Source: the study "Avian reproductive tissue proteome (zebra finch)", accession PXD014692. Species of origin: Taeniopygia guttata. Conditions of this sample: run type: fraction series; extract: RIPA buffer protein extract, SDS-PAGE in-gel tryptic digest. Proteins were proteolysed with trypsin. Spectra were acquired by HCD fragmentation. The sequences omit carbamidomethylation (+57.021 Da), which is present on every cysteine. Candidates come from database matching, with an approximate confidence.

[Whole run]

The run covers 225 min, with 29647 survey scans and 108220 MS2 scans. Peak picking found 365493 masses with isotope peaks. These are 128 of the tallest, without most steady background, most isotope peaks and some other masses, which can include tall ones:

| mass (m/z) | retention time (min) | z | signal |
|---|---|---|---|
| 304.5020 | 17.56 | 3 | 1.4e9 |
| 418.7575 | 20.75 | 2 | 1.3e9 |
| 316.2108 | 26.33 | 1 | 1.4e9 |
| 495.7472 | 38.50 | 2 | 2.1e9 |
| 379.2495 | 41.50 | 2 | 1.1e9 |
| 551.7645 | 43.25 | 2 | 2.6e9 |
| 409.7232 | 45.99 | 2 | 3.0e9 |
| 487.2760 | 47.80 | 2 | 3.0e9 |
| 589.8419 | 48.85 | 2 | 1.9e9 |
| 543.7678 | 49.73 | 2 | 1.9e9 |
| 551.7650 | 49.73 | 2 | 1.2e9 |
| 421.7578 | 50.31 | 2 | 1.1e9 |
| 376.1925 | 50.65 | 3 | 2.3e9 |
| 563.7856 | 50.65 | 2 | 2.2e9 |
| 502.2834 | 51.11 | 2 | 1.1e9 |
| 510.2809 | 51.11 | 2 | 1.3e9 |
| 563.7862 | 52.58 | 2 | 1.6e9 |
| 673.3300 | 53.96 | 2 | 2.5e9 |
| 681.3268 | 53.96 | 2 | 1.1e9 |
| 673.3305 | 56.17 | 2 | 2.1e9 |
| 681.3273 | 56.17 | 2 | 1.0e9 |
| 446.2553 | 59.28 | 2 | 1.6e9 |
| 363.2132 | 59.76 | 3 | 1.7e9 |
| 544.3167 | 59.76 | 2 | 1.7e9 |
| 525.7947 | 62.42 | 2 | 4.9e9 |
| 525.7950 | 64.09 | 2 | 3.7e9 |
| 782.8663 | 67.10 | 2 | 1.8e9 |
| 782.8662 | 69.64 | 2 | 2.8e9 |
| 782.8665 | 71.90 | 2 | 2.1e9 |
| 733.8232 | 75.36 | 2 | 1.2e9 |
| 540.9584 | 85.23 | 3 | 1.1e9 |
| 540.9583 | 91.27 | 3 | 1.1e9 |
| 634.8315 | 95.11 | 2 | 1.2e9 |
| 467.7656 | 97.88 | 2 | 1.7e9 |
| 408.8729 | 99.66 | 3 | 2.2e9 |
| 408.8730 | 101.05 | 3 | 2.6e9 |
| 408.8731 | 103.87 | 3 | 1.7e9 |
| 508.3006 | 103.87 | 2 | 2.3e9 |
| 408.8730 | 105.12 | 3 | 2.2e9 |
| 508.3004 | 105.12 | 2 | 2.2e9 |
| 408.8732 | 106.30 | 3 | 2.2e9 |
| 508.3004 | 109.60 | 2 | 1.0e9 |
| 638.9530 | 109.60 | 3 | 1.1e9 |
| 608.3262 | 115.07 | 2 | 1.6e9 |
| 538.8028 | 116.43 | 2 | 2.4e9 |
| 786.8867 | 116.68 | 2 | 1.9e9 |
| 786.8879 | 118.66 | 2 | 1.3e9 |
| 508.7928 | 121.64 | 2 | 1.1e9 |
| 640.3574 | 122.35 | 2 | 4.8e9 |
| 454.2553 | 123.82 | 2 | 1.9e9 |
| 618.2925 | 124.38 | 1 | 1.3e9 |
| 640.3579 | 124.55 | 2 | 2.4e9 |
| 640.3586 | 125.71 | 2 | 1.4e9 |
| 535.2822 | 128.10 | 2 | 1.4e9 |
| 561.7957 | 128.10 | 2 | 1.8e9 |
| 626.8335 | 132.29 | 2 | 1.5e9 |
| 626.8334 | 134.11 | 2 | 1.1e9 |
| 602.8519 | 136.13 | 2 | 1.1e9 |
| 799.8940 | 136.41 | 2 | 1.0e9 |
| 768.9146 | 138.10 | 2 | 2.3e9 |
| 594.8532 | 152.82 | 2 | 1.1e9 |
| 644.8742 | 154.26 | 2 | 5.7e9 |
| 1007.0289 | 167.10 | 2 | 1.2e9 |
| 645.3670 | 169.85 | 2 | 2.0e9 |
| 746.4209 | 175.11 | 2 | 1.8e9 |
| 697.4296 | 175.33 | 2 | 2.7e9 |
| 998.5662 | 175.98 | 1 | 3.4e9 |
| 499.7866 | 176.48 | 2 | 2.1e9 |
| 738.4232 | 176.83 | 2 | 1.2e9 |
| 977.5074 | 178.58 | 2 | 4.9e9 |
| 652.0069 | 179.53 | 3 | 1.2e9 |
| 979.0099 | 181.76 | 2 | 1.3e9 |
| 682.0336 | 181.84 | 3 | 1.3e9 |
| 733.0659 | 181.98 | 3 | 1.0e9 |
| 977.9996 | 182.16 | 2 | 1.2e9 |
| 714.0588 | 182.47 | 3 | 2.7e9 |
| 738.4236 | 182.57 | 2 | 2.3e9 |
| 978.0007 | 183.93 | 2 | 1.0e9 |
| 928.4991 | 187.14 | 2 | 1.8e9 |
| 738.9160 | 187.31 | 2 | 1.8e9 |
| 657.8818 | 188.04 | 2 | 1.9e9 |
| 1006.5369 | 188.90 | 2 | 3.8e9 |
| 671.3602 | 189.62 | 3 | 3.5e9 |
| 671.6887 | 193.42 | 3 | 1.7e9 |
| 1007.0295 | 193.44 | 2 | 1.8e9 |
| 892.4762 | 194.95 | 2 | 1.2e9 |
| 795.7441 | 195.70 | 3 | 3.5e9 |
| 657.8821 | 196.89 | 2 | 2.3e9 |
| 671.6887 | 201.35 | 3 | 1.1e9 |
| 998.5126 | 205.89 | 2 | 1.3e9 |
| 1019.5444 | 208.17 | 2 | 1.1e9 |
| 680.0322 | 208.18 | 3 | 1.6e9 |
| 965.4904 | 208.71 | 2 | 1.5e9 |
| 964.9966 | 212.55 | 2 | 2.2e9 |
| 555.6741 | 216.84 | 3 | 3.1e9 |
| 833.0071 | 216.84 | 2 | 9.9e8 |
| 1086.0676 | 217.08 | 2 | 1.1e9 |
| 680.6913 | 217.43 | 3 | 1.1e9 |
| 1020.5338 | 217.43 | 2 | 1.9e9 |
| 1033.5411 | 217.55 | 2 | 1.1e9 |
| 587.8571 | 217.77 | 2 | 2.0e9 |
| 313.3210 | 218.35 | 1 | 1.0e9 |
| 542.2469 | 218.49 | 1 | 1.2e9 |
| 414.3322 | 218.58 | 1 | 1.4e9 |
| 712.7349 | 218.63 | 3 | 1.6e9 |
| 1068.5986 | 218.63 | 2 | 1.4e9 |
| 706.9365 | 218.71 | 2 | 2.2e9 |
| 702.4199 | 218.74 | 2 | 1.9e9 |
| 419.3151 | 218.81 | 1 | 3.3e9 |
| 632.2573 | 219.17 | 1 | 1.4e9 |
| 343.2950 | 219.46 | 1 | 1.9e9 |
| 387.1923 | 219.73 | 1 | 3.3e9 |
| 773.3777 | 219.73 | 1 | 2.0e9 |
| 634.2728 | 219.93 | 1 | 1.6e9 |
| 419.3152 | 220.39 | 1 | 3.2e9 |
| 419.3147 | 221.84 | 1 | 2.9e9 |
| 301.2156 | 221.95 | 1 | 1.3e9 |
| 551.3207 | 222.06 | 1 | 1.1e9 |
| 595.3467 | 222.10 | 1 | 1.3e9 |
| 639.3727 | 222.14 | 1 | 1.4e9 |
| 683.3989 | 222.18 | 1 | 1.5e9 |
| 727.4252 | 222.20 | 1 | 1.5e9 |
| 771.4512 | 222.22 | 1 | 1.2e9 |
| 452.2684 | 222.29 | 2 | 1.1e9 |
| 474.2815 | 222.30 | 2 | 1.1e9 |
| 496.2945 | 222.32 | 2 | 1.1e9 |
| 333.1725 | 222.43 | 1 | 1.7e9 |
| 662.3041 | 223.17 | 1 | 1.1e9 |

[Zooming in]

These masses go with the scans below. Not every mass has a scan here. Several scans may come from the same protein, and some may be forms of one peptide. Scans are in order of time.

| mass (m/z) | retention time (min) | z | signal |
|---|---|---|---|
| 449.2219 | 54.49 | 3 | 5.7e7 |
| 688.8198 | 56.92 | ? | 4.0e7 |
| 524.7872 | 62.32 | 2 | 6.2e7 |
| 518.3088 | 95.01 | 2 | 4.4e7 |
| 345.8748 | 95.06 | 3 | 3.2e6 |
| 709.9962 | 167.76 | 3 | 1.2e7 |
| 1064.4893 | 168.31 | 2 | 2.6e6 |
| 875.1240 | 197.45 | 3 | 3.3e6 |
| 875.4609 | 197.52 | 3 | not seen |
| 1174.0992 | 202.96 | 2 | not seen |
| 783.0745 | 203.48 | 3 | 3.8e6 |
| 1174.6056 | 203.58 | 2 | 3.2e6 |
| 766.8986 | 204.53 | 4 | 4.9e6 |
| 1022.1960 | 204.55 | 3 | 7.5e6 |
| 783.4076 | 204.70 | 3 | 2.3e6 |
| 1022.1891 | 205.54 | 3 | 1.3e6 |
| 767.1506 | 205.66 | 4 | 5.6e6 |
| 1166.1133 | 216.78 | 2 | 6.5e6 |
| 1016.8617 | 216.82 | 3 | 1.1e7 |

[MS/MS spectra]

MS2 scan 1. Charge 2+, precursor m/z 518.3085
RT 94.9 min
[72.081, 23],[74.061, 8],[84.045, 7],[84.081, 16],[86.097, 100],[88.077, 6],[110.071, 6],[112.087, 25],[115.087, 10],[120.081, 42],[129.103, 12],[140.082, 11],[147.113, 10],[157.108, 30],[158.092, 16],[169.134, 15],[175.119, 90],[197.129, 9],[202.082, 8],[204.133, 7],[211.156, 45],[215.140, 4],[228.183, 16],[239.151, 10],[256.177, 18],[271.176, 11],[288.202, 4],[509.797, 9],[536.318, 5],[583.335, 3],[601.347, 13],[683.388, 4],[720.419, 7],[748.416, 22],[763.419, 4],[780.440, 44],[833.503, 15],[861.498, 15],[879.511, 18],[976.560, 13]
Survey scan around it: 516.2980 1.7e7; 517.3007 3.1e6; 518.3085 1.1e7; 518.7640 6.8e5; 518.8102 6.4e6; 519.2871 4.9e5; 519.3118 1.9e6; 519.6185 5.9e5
Top hit: RVPFTFLR, probability 0.99
Annotated peaks: 72.081 imm. V | 74.061 imm. T | 86.097 imm. L/I | 112.087 imm. R-NH3 | 120.081 imm. F | 157.108 y1-H2O | 158.092 y1-NH3 | 169.134 internal VP-CO | 175.119 y1 | 197.129 internal VP | 228.183 a2 | 239.151 b2-NH3 | 256.177 b2 | 271.176 y2-NH3 | 288.202 y2 | 509.797 precursor-NH3^2+ | 536.318 y4 | 583.335 b5-H2O | 601.347 b5 | 683.388 y5 | 720.419 a6 | 748.416 b6 | 763.419 y6-NH3 | 780.440 y6 | 833.503 a7 | 861.498 b7 | 879.511 y7

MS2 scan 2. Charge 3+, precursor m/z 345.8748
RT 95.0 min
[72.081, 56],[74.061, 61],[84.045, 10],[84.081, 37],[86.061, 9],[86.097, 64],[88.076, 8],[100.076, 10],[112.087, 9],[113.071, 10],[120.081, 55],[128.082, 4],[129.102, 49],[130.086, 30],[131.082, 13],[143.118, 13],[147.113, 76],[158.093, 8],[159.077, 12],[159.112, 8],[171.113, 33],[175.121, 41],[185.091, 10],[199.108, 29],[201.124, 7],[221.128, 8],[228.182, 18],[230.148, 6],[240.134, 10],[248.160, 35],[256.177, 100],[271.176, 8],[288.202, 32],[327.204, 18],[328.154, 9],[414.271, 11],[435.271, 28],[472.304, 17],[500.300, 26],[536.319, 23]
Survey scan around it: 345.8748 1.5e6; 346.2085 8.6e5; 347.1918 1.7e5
The same neutral mass as scan 1, at another charge and at about the same time. The peaks in common include that scan's b2, y1, y2 and y4.
Top hit: RVPFTFLR, probability 0.99
Annotated peaks: 72.081 imm. V | 74.061 imm. T | 86.097 imm. L/I | 112.087 imm. R-NH3 | 120.081 b2-NH3^2+ | 158.093 y1-NH3 | 175.121 y1 | 228.182 a2 | 256.177 b2 | 271.176 y2-NH3 | 288.202 y2 | 435.271 y3 | 472.304 a4 | 500.300 b4 | 536.319 y4

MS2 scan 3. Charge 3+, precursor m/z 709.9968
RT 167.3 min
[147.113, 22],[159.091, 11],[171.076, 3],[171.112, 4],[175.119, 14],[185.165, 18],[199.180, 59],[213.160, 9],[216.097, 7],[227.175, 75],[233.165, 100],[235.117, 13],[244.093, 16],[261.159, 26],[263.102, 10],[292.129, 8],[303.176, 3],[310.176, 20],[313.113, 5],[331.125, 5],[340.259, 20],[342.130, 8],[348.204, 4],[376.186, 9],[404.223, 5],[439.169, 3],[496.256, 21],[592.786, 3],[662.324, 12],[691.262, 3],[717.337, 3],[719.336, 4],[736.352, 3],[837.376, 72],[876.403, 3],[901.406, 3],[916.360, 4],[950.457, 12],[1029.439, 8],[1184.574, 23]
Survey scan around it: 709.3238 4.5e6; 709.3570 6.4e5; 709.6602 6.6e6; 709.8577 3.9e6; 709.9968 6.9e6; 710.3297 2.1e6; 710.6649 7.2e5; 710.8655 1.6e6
Top hit: LFDQSFGM(ox)PHIPEDWYK picked at isotope +2, probability 0.98
Annotated peaks: 147.113 y1 | 159.091 imm. W | 216.097 internal QS | 233.165 a2 | 235.117 internal PH | 244.093 internal DQ | 261.159 b2 | 263.102 internal FD | 292.129 internal SFG | 310.176 y2 | 313.113 internal DQS-H2O | 331.125 internal DQS | 342.130 internal PED | 348.204 internal PHI | 376.186 b3 | 496.256 y3 | 592.786 y9^2+ | 837.376 y6 | 950.457 y7 | 1184.574 y9

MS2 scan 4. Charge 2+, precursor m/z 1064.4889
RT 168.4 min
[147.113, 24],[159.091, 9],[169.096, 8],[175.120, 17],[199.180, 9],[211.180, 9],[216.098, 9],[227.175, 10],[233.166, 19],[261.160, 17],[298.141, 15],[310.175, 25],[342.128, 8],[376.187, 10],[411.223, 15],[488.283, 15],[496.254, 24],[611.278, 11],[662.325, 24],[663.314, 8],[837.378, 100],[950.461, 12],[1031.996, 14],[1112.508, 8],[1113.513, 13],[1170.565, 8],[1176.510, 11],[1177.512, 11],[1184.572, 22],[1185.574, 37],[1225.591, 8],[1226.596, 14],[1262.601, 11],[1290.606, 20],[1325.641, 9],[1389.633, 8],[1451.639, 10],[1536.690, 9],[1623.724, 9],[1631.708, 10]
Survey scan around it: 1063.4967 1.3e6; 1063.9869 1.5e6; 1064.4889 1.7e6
Top hit: LFDQSFGM(ox)PHIPEDWYK picked at isotope +2, probability 0.90; else LFDQ(deam)SFGM(ox)PHIPEDWYK picked at isotope +1, probability 0.05
The extra dalton could be deamidation or an isotope peak.
Annotated peaks (best match): 147.113 y1 | 159.091 imm. W | 216.098 internal QS | 233.166 a2 | 261.160 b2 | 310.175 y2 | 342.128 internal PED | 376.187 b3 | 496.254 y3 | 611.278 y4 | 837.378 y6 | 950.461 y7 | 1112.508 b10-CH4SO | 1113.513 b10-CH4SO M+1 | 1176.510 b10 | 1177.512 b10 M+1 | 1184.572 y9 | 1185.574 y9 M+1 | 1225.591 b11-CH4SO | 1226.596 b11-CH4SO M+1

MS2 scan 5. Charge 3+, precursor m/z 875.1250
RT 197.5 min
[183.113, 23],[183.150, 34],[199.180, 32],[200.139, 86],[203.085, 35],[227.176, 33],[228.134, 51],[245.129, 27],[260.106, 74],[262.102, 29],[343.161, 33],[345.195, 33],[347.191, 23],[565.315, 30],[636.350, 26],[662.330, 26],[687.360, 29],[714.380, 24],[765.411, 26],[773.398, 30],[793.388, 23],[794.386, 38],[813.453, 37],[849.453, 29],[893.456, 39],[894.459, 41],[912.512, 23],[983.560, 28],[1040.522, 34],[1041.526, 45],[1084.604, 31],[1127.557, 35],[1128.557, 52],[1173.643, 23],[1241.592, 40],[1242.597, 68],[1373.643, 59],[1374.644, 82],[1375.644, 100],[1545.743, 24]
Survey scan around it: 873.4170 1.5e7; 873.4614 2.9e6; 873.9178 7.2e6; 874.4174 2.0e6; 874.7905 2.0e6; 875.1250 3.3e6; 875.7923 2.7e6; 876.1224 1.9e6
Top hit: FKETPFVPIGM(ox)AGFTAVVAYGLYK picked at isotope +1, probability 0.85
Annotated peaks: 714.380 y6 | 773.398 y15-H2O^2+ | 813.453 y7 | 849.453 b7 | 912.512 y8 | 983.560 y9 | 1084.604 y10

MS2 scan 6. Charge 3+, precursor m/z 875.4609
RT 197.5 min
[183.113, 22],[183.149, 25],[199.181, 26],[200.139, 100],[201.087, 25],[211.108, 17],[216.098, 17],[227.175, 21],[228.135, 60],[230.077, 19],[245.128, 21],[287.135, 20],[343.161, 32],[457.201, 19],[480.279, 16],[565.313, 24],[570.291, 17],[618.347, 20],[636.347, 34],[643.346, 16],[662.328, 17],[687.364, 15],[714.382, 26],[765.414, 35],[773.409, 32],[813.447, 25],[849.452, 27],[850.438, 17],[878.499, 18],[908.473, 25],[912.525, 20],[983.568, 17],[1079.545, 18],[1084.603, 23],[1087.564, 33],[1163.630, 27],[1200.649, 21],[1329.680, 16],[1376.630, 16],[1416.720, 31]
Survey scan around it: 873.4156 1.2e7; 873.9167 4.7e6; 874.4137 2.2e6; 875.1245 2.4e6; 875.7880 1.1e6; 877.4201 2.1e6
Top hit: FKETPFVPIGM(ox)AGFTAVVAYGLYK picked at isotope +2, probability 0.85
Annotated peaks: 480.279 y4 | 636.347 y12-NH3^2+ | 643.346 y5 | 714.382 y6 | 813.447 y7 | 849.452 b7 | 912.525 y8 | 983.568 y9 | 1084.603 y10

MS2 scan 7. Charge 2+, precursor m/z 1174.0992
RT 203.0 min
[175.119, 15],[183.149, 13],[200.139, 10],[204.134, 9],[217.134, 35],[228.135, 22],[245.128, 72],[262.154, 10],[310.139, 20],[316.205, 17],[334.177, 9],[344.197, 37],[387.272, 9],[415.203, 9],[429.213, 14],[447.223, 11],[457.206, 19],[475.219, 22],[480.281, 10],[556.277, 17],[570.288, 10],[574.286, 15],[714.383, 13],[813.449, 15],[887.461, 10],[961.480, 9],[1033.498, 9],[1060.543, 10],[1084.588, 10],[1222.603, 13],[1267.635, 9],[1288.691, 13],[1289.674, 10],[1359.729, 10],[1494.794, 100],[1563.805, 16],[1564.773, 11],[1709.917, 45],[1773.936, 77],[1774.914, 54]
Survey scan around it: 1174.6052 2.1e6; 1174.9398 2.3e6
Top hit: ETPFVPIGM(ox)AGFTAVVAYGLYK, probability 0.90
Annotated peaks: 310.139 b3-H2O | 334.177 internal VAY | 344.197 internal PFV | 415.203 internal PIGM(ox) | 447.223 a4 | 457.206 b4-H2O | 475.219 b4 | 480.281 y4 | 556.277 b5-H2O | 574.286 b5 | 714.383 y6 | 813.449 y7 | 887.461 y17^2+ | 1084.588 y10 | 1288.691 y12 | 1359.729 y13 | 1563.805 y15 | 1709.917 y17-CH4SO | 1773.936 y17

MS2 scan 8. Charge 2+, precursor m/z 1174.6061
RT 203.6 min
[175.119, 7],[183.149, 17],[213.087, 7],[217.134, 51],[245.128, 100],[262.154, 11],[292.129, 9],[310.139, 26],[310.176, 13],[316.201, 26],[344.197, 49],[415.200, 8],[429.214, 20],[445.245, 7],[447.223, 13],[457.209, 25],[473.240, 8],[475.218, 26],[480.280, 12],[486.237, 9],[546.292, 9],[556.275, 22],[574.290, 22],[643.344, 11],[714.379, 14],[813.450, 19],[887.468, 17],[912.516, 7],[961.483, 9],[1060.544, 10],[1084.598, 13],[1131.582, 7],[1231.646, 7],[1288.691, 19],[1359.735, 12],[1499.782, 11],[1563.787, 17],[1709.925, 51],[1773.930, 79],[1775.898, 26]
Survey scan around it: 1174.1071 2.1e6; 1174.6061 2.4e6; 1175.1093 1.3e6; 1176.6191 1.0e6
Top hit: ETPFVPIGM(ox)AGFTAVVAYGLYK picked at isotope +1, probability 0.99
Annotated peaks: 213.087 b2-H2O | 217.134 internal PF-CO | 245.128 internal PF | 292.129 internal AYG | 310.139 b3-H2O | 310.176 y2 | 344.197 internal PFV | 415.200 internal PIGM(ox) | 445.245 internal TPFV | 447.223 a4 | 457.209 b4-H2O | 475.218 b4 | 480.280 y4 | 486.237 internal PIGM(ox)A | 546.292 a5 | 556.275 b5-H2O | 574.290 b5 | 643.344 y5 | 714.379 y6 | 813.450 y7 | 887.468 y17^2+ | 912.516 y8 | 1084.598 y10 | 1288.691 y12 | 1359.735 y13 | 1499.782 y15-CH4SO | 1563.787 y15 | 1709.925 y17-CH4SO | 1773.930 y17

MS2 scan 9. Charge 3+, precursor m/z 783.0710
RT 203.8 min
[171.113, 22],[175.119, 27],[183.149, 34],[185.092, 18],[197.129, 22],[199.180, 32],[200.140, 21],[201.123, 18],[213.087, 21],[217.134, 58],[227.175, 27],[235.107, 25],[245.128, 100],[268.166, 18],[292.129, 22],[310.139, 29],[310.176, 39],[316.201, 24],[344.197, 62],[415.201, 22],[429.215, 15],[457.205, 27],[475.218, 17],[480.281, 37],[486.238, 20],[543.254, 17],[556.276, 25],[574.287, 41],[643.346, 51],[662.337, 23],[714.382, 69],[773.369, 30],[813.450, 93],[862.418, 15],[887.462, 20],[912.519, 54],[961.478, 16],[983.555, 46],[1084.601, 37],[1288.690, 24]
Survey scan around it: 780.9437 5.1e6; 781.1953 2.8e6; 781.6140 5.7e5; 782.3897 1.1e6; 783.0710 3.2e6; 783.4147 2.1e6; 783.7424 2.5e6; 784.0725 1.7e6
Same neutral mass as scan 7, at another charge. Shared peaks include scan 7's b4, b5, y4, y6, y7, y10, y12 and y17^2+.
Top hit: ETPFVPIGM(ox)AGFTAVVAYGLYK, probability 0.99
Annotated peaks: 171.113 internal IG | 197.129 internal VP | 213.087 b2-H2O | 217.134 internal PF-CO | 235.107 internal AY | 245.128 internal PF | 268.166 internal PIG | 292.129 internal AYG | 310.139 b3-H2O | 310.176 y2 | 344.197 internal PFV | 415.201 internal PIGM(ox) | 457.205 b4-H2O | 475.218 b4 | 480.281 y4 | 486.238 internal PIGM(ox)A | 556.276 b5-H2O | 574.287 b5 | 643.346 y5 | 714.382 y6 | 813.450 y7 | 887.462 y17^2+ | 912.519 y8 | 983.555 y9 | 1084.601 y10 | 1288.690 y12

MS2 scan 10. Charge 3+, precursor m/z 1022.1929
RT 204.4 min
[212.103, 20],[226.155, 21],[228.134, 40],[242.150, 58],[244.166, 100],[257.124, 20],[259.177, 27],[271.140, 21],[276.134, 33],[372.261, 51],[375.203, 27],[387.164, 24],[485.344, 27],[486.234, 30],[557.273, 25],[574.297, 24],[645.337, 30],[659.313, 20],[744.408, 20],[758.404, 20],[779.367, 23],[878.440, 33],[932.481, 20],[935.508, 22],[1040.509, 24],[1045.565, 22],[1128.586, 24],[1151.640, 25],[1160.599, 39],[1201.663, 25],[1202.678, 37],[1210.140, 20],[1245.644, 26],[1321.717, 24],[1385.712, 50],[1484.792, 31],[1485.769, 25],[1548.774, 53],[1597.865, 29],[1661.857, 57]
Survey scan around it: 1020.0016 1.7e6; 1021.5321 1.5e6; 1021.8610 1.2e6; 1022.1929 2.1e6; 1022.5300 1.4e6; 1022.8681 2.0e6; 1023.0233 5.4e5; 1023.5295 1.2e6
Top hit: VAAQGFAVGALTCGVLYSM(ox)FQEYVLKPK picked at isotope +1, probability 0.90
Annotated peaks: 226.155 y2-H2O | 228.134 internal AVG | 242.150 b3 | 244.166 y2 | 257.124 internal AQG | 271.140 internal AAQ | 276.134 internal FQ | 372.261 y3 | 375.203 internal GFAV | 485.344 y4 | 557.273 b6-NH3 | 574.297 b6 | 645.337 b7 | 744.408 b8 | 1128.586 y20-CH4SO^2+ | 1151.640 y9 | 1160.599 y20^2+ | 1245.644 y22^2+ | 1321.717 y11-CH4SO | 1385.712 y11 | 1548.774 y12 | 1597.865 y13-CH4SO | 1661.857 y13

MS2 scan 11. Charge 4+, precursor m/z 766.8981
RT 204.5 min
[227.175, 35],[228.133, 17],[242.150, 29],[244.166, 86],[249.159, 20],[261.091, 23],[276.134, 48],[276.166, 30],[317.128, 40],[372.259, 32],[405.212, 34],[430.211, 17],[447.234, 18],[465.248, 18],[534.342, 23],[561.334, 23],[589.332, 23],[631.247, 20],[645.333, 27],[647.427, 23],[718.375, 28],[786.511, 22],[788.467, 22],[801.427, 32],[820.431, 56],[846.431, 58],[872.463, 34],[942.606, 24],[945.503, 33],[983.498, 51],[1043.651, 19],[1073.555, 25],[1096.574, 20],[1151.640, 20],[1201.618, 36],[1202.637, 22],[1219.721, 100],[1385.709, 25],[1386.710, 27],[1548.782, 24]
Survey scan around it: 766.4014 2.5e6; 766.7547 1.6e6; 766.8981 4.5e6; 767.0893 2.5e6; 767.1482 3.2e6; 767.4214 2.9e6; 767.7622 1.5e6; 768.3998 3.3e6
Top hit: VAAQGFAVGALTCGVLYSM(ox)FQEYVLKPK picked at isotope +1, probability 0.90
Annotated peaks: 228.133 internal AVG | 242.150 b3 | 244.166 y2 | 276.134 internal GFA | 317.128 internal CGV | 372.259 y3 | 430.211 internal CGVL | 645.333 b7 | 801.427 b9 | 872.463 b10 | 1096.574 y18^2+ | 1151.640 y9 | 1201.618 y21-NH3^2+ | 1385.709 y11 | 1386.710 y11 M+1 | 1548.782 y12

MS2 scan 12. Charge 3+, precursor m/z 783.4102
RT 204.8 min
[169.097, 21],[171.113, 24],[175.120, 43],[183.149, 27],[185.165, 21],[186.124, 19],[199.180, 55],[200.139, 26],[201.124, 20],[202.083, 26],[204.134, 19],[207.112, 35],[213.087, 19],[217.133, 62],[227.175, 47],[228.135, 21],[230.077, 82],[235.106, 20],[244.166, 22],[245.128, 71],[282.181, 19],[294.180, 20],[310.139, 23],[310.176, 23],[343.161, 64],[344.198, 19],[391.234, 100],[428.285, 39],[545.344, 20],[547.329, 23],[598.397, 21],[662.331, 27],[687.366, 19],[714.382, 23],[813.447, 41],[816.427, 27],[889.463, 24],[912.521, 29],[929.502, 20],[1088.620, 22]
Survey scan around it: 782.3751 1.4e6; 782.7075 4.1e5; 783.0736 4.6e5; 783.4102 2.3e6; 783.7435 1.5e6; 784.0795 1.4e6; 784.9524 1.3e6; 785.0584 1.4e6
Top hit: ETPFVPIGM(ox)AGFTAVVAYGLYK picked at isotope +1, probability 0.55
Annotated peaks: 213.087 b2-H2O | 310.139 b3-H2O | 310.176 y2 | 714.382 y6 | 813.447 y7 | 912.521 y8

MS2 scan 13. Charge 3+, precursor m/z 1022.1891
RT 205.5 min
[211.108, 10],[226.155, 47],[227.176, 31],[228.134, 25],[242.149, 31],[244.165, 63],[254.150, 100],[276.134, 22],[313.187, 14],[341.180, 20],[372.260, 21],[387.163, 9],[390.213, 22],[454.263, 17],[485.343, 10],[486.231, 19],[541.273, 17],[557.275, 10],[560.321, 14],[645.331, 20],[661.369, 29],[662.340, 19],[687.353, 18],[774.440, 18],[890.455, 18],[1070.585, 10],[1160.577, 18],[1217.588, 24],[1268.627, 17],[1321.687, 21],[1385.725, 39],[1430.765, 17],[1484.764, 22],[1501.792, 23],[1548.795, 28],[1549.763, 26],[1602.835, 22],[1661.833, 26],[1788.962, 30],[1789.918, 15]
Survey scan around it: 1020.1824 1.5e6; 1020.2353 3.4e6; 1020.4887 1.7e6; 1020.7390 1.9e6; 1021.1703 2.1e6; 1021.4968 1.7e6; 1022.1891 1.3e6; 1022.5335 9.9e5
Top hit: VAAQGFAVGALTCGVLYSM(ox)FQEYVLKPK picked at isotope +1, probability 0.75; else VAAQ(deam)GFAVGALTCGVLYSM(ox)FQEYVLKPK, probability 0.15
The extra dalton could be deamidation or an isotope peak.
Annotated peaks (best match): 226.155 y2-H2O | 228.134 internal AVG | 242.149 b3 | 244.165 y2 | 276.134 internal GFA | 372.260 y3 | 485.343 y4 | 557.275 b6-NH3 | 645.331 b7 | 1160.577 y20^2+ | 1385.725 y11 | 1548.795 y12 | 1661.833 y13

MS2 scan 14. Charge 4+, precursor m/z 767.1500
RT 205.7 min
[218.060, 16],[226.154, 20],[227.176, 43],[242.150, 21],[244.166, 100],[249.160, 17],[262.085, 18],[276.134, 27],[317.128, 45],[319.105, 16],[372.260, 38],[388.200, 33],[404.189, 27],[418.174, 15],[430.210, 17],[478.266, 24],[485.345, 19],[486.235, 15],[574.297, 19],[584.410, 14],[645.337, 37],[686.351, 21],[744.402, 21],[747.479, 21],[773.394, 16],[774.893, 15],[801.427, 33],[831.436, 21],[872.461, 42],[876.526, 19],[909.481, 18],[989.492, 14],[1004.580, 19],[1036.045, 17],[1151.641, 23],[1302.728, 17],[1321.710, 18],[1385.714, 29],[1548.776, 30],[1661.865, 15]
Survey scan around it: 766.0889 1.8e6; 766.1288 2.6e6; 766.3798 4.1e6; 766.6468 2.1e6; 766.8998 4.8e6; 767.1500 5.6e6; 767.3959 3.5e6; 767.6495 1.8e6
Top hit: VAAQGFAVGALTCGVLYSM(ox)FQEYVLKPK picked at isotope +2, probability 0.99
Annotated peaks: 218.060 internal CG | 226.154 y2-H2O | 242.150 b3 | 244.166 y2 | 262.085 internal TC | 276.134 internal FQ | 317.128 internal CGV | 319.105 internal TCG | 372.260 y3 | 418.174 internal TCGV | 430.210 internal CGVL | 485.345 y4 | 574.297 b6 | 584.410 y5 | 645.337 b7 | 744.402 b8 | 747.479 y6 | 774.893 y12^2+ | 801.427 b9 | 831.436 y13^2+ | 872.461 b10 | 876.526 y7 | 909.481 y15^2+ | 989.492 y16^2+ | 1004.580 y8 | 1151.641 y9 | 1321.710 y11-CH4SO | 1385.714 y11 | 1548.776 y12 | 1661.865 y13

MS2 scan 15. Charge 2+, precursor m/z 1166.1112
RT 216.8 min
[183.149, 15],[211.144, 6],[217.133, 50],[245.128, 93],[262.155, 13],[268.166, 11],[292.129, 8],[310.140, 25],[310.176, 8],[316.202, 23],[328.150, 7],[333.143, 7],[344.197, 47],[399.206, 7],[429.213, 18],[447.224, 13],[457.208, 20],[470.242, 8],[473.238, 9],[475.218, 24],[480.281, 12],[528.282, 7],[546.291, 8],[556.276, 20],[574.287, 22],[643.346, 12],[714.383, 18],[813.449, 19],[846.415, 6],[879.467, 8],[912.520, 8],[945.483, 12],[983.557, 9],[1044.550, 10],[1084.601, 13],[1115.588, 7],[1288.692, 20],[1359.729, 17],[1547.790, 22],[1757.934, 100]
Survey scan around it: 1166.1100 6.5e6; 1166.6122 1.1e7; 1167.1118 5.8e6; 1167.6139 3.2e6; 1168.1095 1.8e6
Compared with scan 7, the neutral mass is about 15.98 Da lighter. The peaks in common include scan 7's b4, b5, y4, y6, y7, y10, y12 and y13. Shifted by that mass, divided by the ion's charge: scan 7's y17 to 1757.934, y17^2+ to 879.467.
Top hit: ETPFVPIGMAGFTAVVAYGLYK, probability 0.99
Annotated peaks: 183.149 internal PI-CO | 211.144 internal PI | 217.133 internal PF-CO | 245.128 internal PF | 268.166 internal PIG | 292.129 internal AYG | 310.140 b3-H2O | 310.176 y2 | 328.150 b3 | 344.197 internal PFV | 399.206 internal PIGM | 447.224 a4 | 457.208 b4-H2O | 470.242 internal PIGMA | 475.218 b4 | 480.281 y4 | 546.291 a5 | 556.276 b5-H2O | 574.287 b5 | 643.346 y5 | 714.383 y6 | 813.449 y7 | 879.467 y17^2+ | 912.520 y8 | 983.557 y9 | 1084.601 y10 | 1288.692 y12 | 1359.729 y13 | 1547.790 y15 | 1757.934 y17

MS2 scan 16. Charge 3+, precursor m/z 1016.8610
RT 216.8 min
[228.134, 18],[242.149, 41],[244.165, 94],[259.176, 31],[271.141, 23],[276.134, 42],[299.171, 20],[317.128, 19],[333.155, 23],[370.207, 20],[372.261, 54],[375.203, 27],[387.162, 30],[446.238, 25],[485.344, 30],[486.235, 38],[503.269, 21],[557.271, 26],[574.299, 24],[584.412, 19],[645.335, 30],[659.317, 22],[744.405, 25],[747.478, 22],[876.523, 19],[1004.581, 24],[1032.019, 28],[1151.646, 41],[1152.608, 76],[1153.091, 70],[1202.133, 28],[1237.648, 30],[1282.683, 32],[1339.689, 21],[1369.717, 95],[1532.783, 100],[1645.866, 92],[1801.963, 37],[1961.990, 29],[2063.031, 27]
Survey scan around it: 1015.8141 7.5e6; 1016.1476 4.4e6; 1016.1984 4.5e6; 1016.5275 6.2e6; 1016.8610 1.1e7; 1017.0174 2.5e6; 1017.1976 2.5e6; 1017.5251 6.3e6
Top hit: VAAQGFAVGALTCGVLYSMFQEYVLKPK picked at isotope +1, probability 0.99
Annotated peaks: 228.134 internal AVG | 242.149 b3 | 244.165 y2 | 271.141 internal AAQ | 276.134 internal FQ | 299.171 internal AVGA | 317.128 internal CGV | 333.155 internal QGF | 370.207 b4 | 372.261 y3 | 375.203 internal GFAV | 485.344 y4 | 557.271 b6-NH3 | 574.299 b6 | 584.412 y5 | 645.335 b7 | 744.405 b8 | 747.478 y6 | 876.523 y7 | 1004.581 y8 | 1032.019 y17^2+ | 1151.646 y9 | 1202.133 y21^2+ | 1237.648 y22^2+ | 1282.683 y10 | 1339.689 y24^2+ | 1369.717 y11 | 1532.783 y12 | 1645.866 y13 | 1801.963 y15 | 1961.990 y16 | 2063.031 y17

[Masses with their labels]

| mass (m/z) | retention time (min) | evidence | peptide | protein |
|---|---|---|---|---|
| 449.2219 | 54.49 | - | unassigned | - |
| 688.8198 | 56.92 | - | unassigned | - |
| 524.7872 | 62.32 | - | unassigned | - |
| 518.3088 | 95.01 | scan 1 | RVPFTFLR | HSPB1 |
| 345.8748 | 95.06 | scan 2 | RVPFTFLR | HSPB1 |
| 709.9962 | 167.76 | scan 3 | LFDQSFGM(ox)PHIPEDWYK picked at isotope +2 | HSPB1 |
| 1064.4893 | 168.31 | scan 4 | LFDQSFGM(ox)PHIPEDWYK picked at isotope +2 | HSPB1 |
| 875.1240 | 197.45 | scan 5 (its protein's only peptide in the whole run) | FKETPFVPIGM(ox)AGFTAVVAYGLYK picked at isotope +1 | HIGD1A (rests on one peptide) |
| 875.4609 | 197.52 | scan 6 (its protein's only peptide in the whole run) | FKETPFVPIGM(ox)AGFTAVVAYGLYK picked at isotope +2 | HIGD1A (rests on one peptide) |
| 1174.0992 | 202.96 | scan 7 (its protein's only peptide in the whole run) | ETPFVPIGM(ox)AGFTAVVAYGLYK | HIGD1A (rests on one peptide) |
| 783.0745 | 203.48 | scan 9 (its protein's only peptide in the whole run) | ETPFVPIGM(ox)AGFTAVVAYGLYK | HIGD1A (rests on one peptide) |
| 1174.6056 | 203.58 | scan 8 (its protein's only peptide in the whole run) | ETPFVPIGM(ox)AGFTAVVAYGLYK picked at isotope +1 | HIGD1A (rests on one peptide) |
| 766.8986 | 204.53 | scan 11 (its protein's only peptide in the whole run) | VAAQGFAVGALTCGVLYSM(ox)FQEYVLKPK picked at isotope +1 | HIGD1A (rests on one peptide) |
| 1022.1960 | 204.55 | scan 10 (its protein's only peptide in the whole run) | VAAQGFAVGALTCGVLYSM(ox)FQEYVLKPK picked at isotope +1 | HIGD1A (rests on one peptide) |
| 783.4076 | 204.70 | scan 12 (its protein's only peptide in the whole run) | ETPFVPIGM(ox)AGFTAVVAYGLYK picked at isotope +1 (uncertain) | HIGD1A, if the peptide is right (rests on one peptide) |
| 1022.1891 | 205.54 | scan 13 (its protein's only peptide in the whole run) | VAAQGFAVGALTCGVLYSM(ox)FQEYVLKPK picked at isotope +1 (uncertain) | HIGD1A (rests on one peptide) |
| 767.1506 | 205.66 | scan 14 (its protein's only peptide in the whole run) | VAAQGFAVGALTCGVLYSM(ox)FQEYVLKPK picked at isotope +2 | HIGD1A (rests on one peptide) |
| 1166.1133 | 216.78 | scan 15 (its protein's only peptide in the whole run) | ETPFVPIGMAGFTAVVAYGLYK | HIGD1A (rests on one peptide) |
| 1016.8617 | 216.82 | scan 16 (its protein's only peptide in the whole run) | VAAQGFAVGALTCGVLYSMFQEYVLKPK picked at isotope +1 | HIGD1A (rests on one peptide) |

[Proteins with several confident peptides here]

- Scans 1, 2, 3 and 4: 2 peptides of Heat shock protein beta-1 (HSPB1, H0Z2A1). These scans cover residues 5-12 and 28-44 of its 191 residues.
- Scans 5, 6, 7, 8, 9, 10, 11, 13, 14, 15 and 16: 3 peptides of HIG1 hypoxia inducible domain family member 1A (HIGD1A, A0A674GF43). These scans cover residues 67-90 and 108-135 of its 136 residues. Scan 12 may belong here too.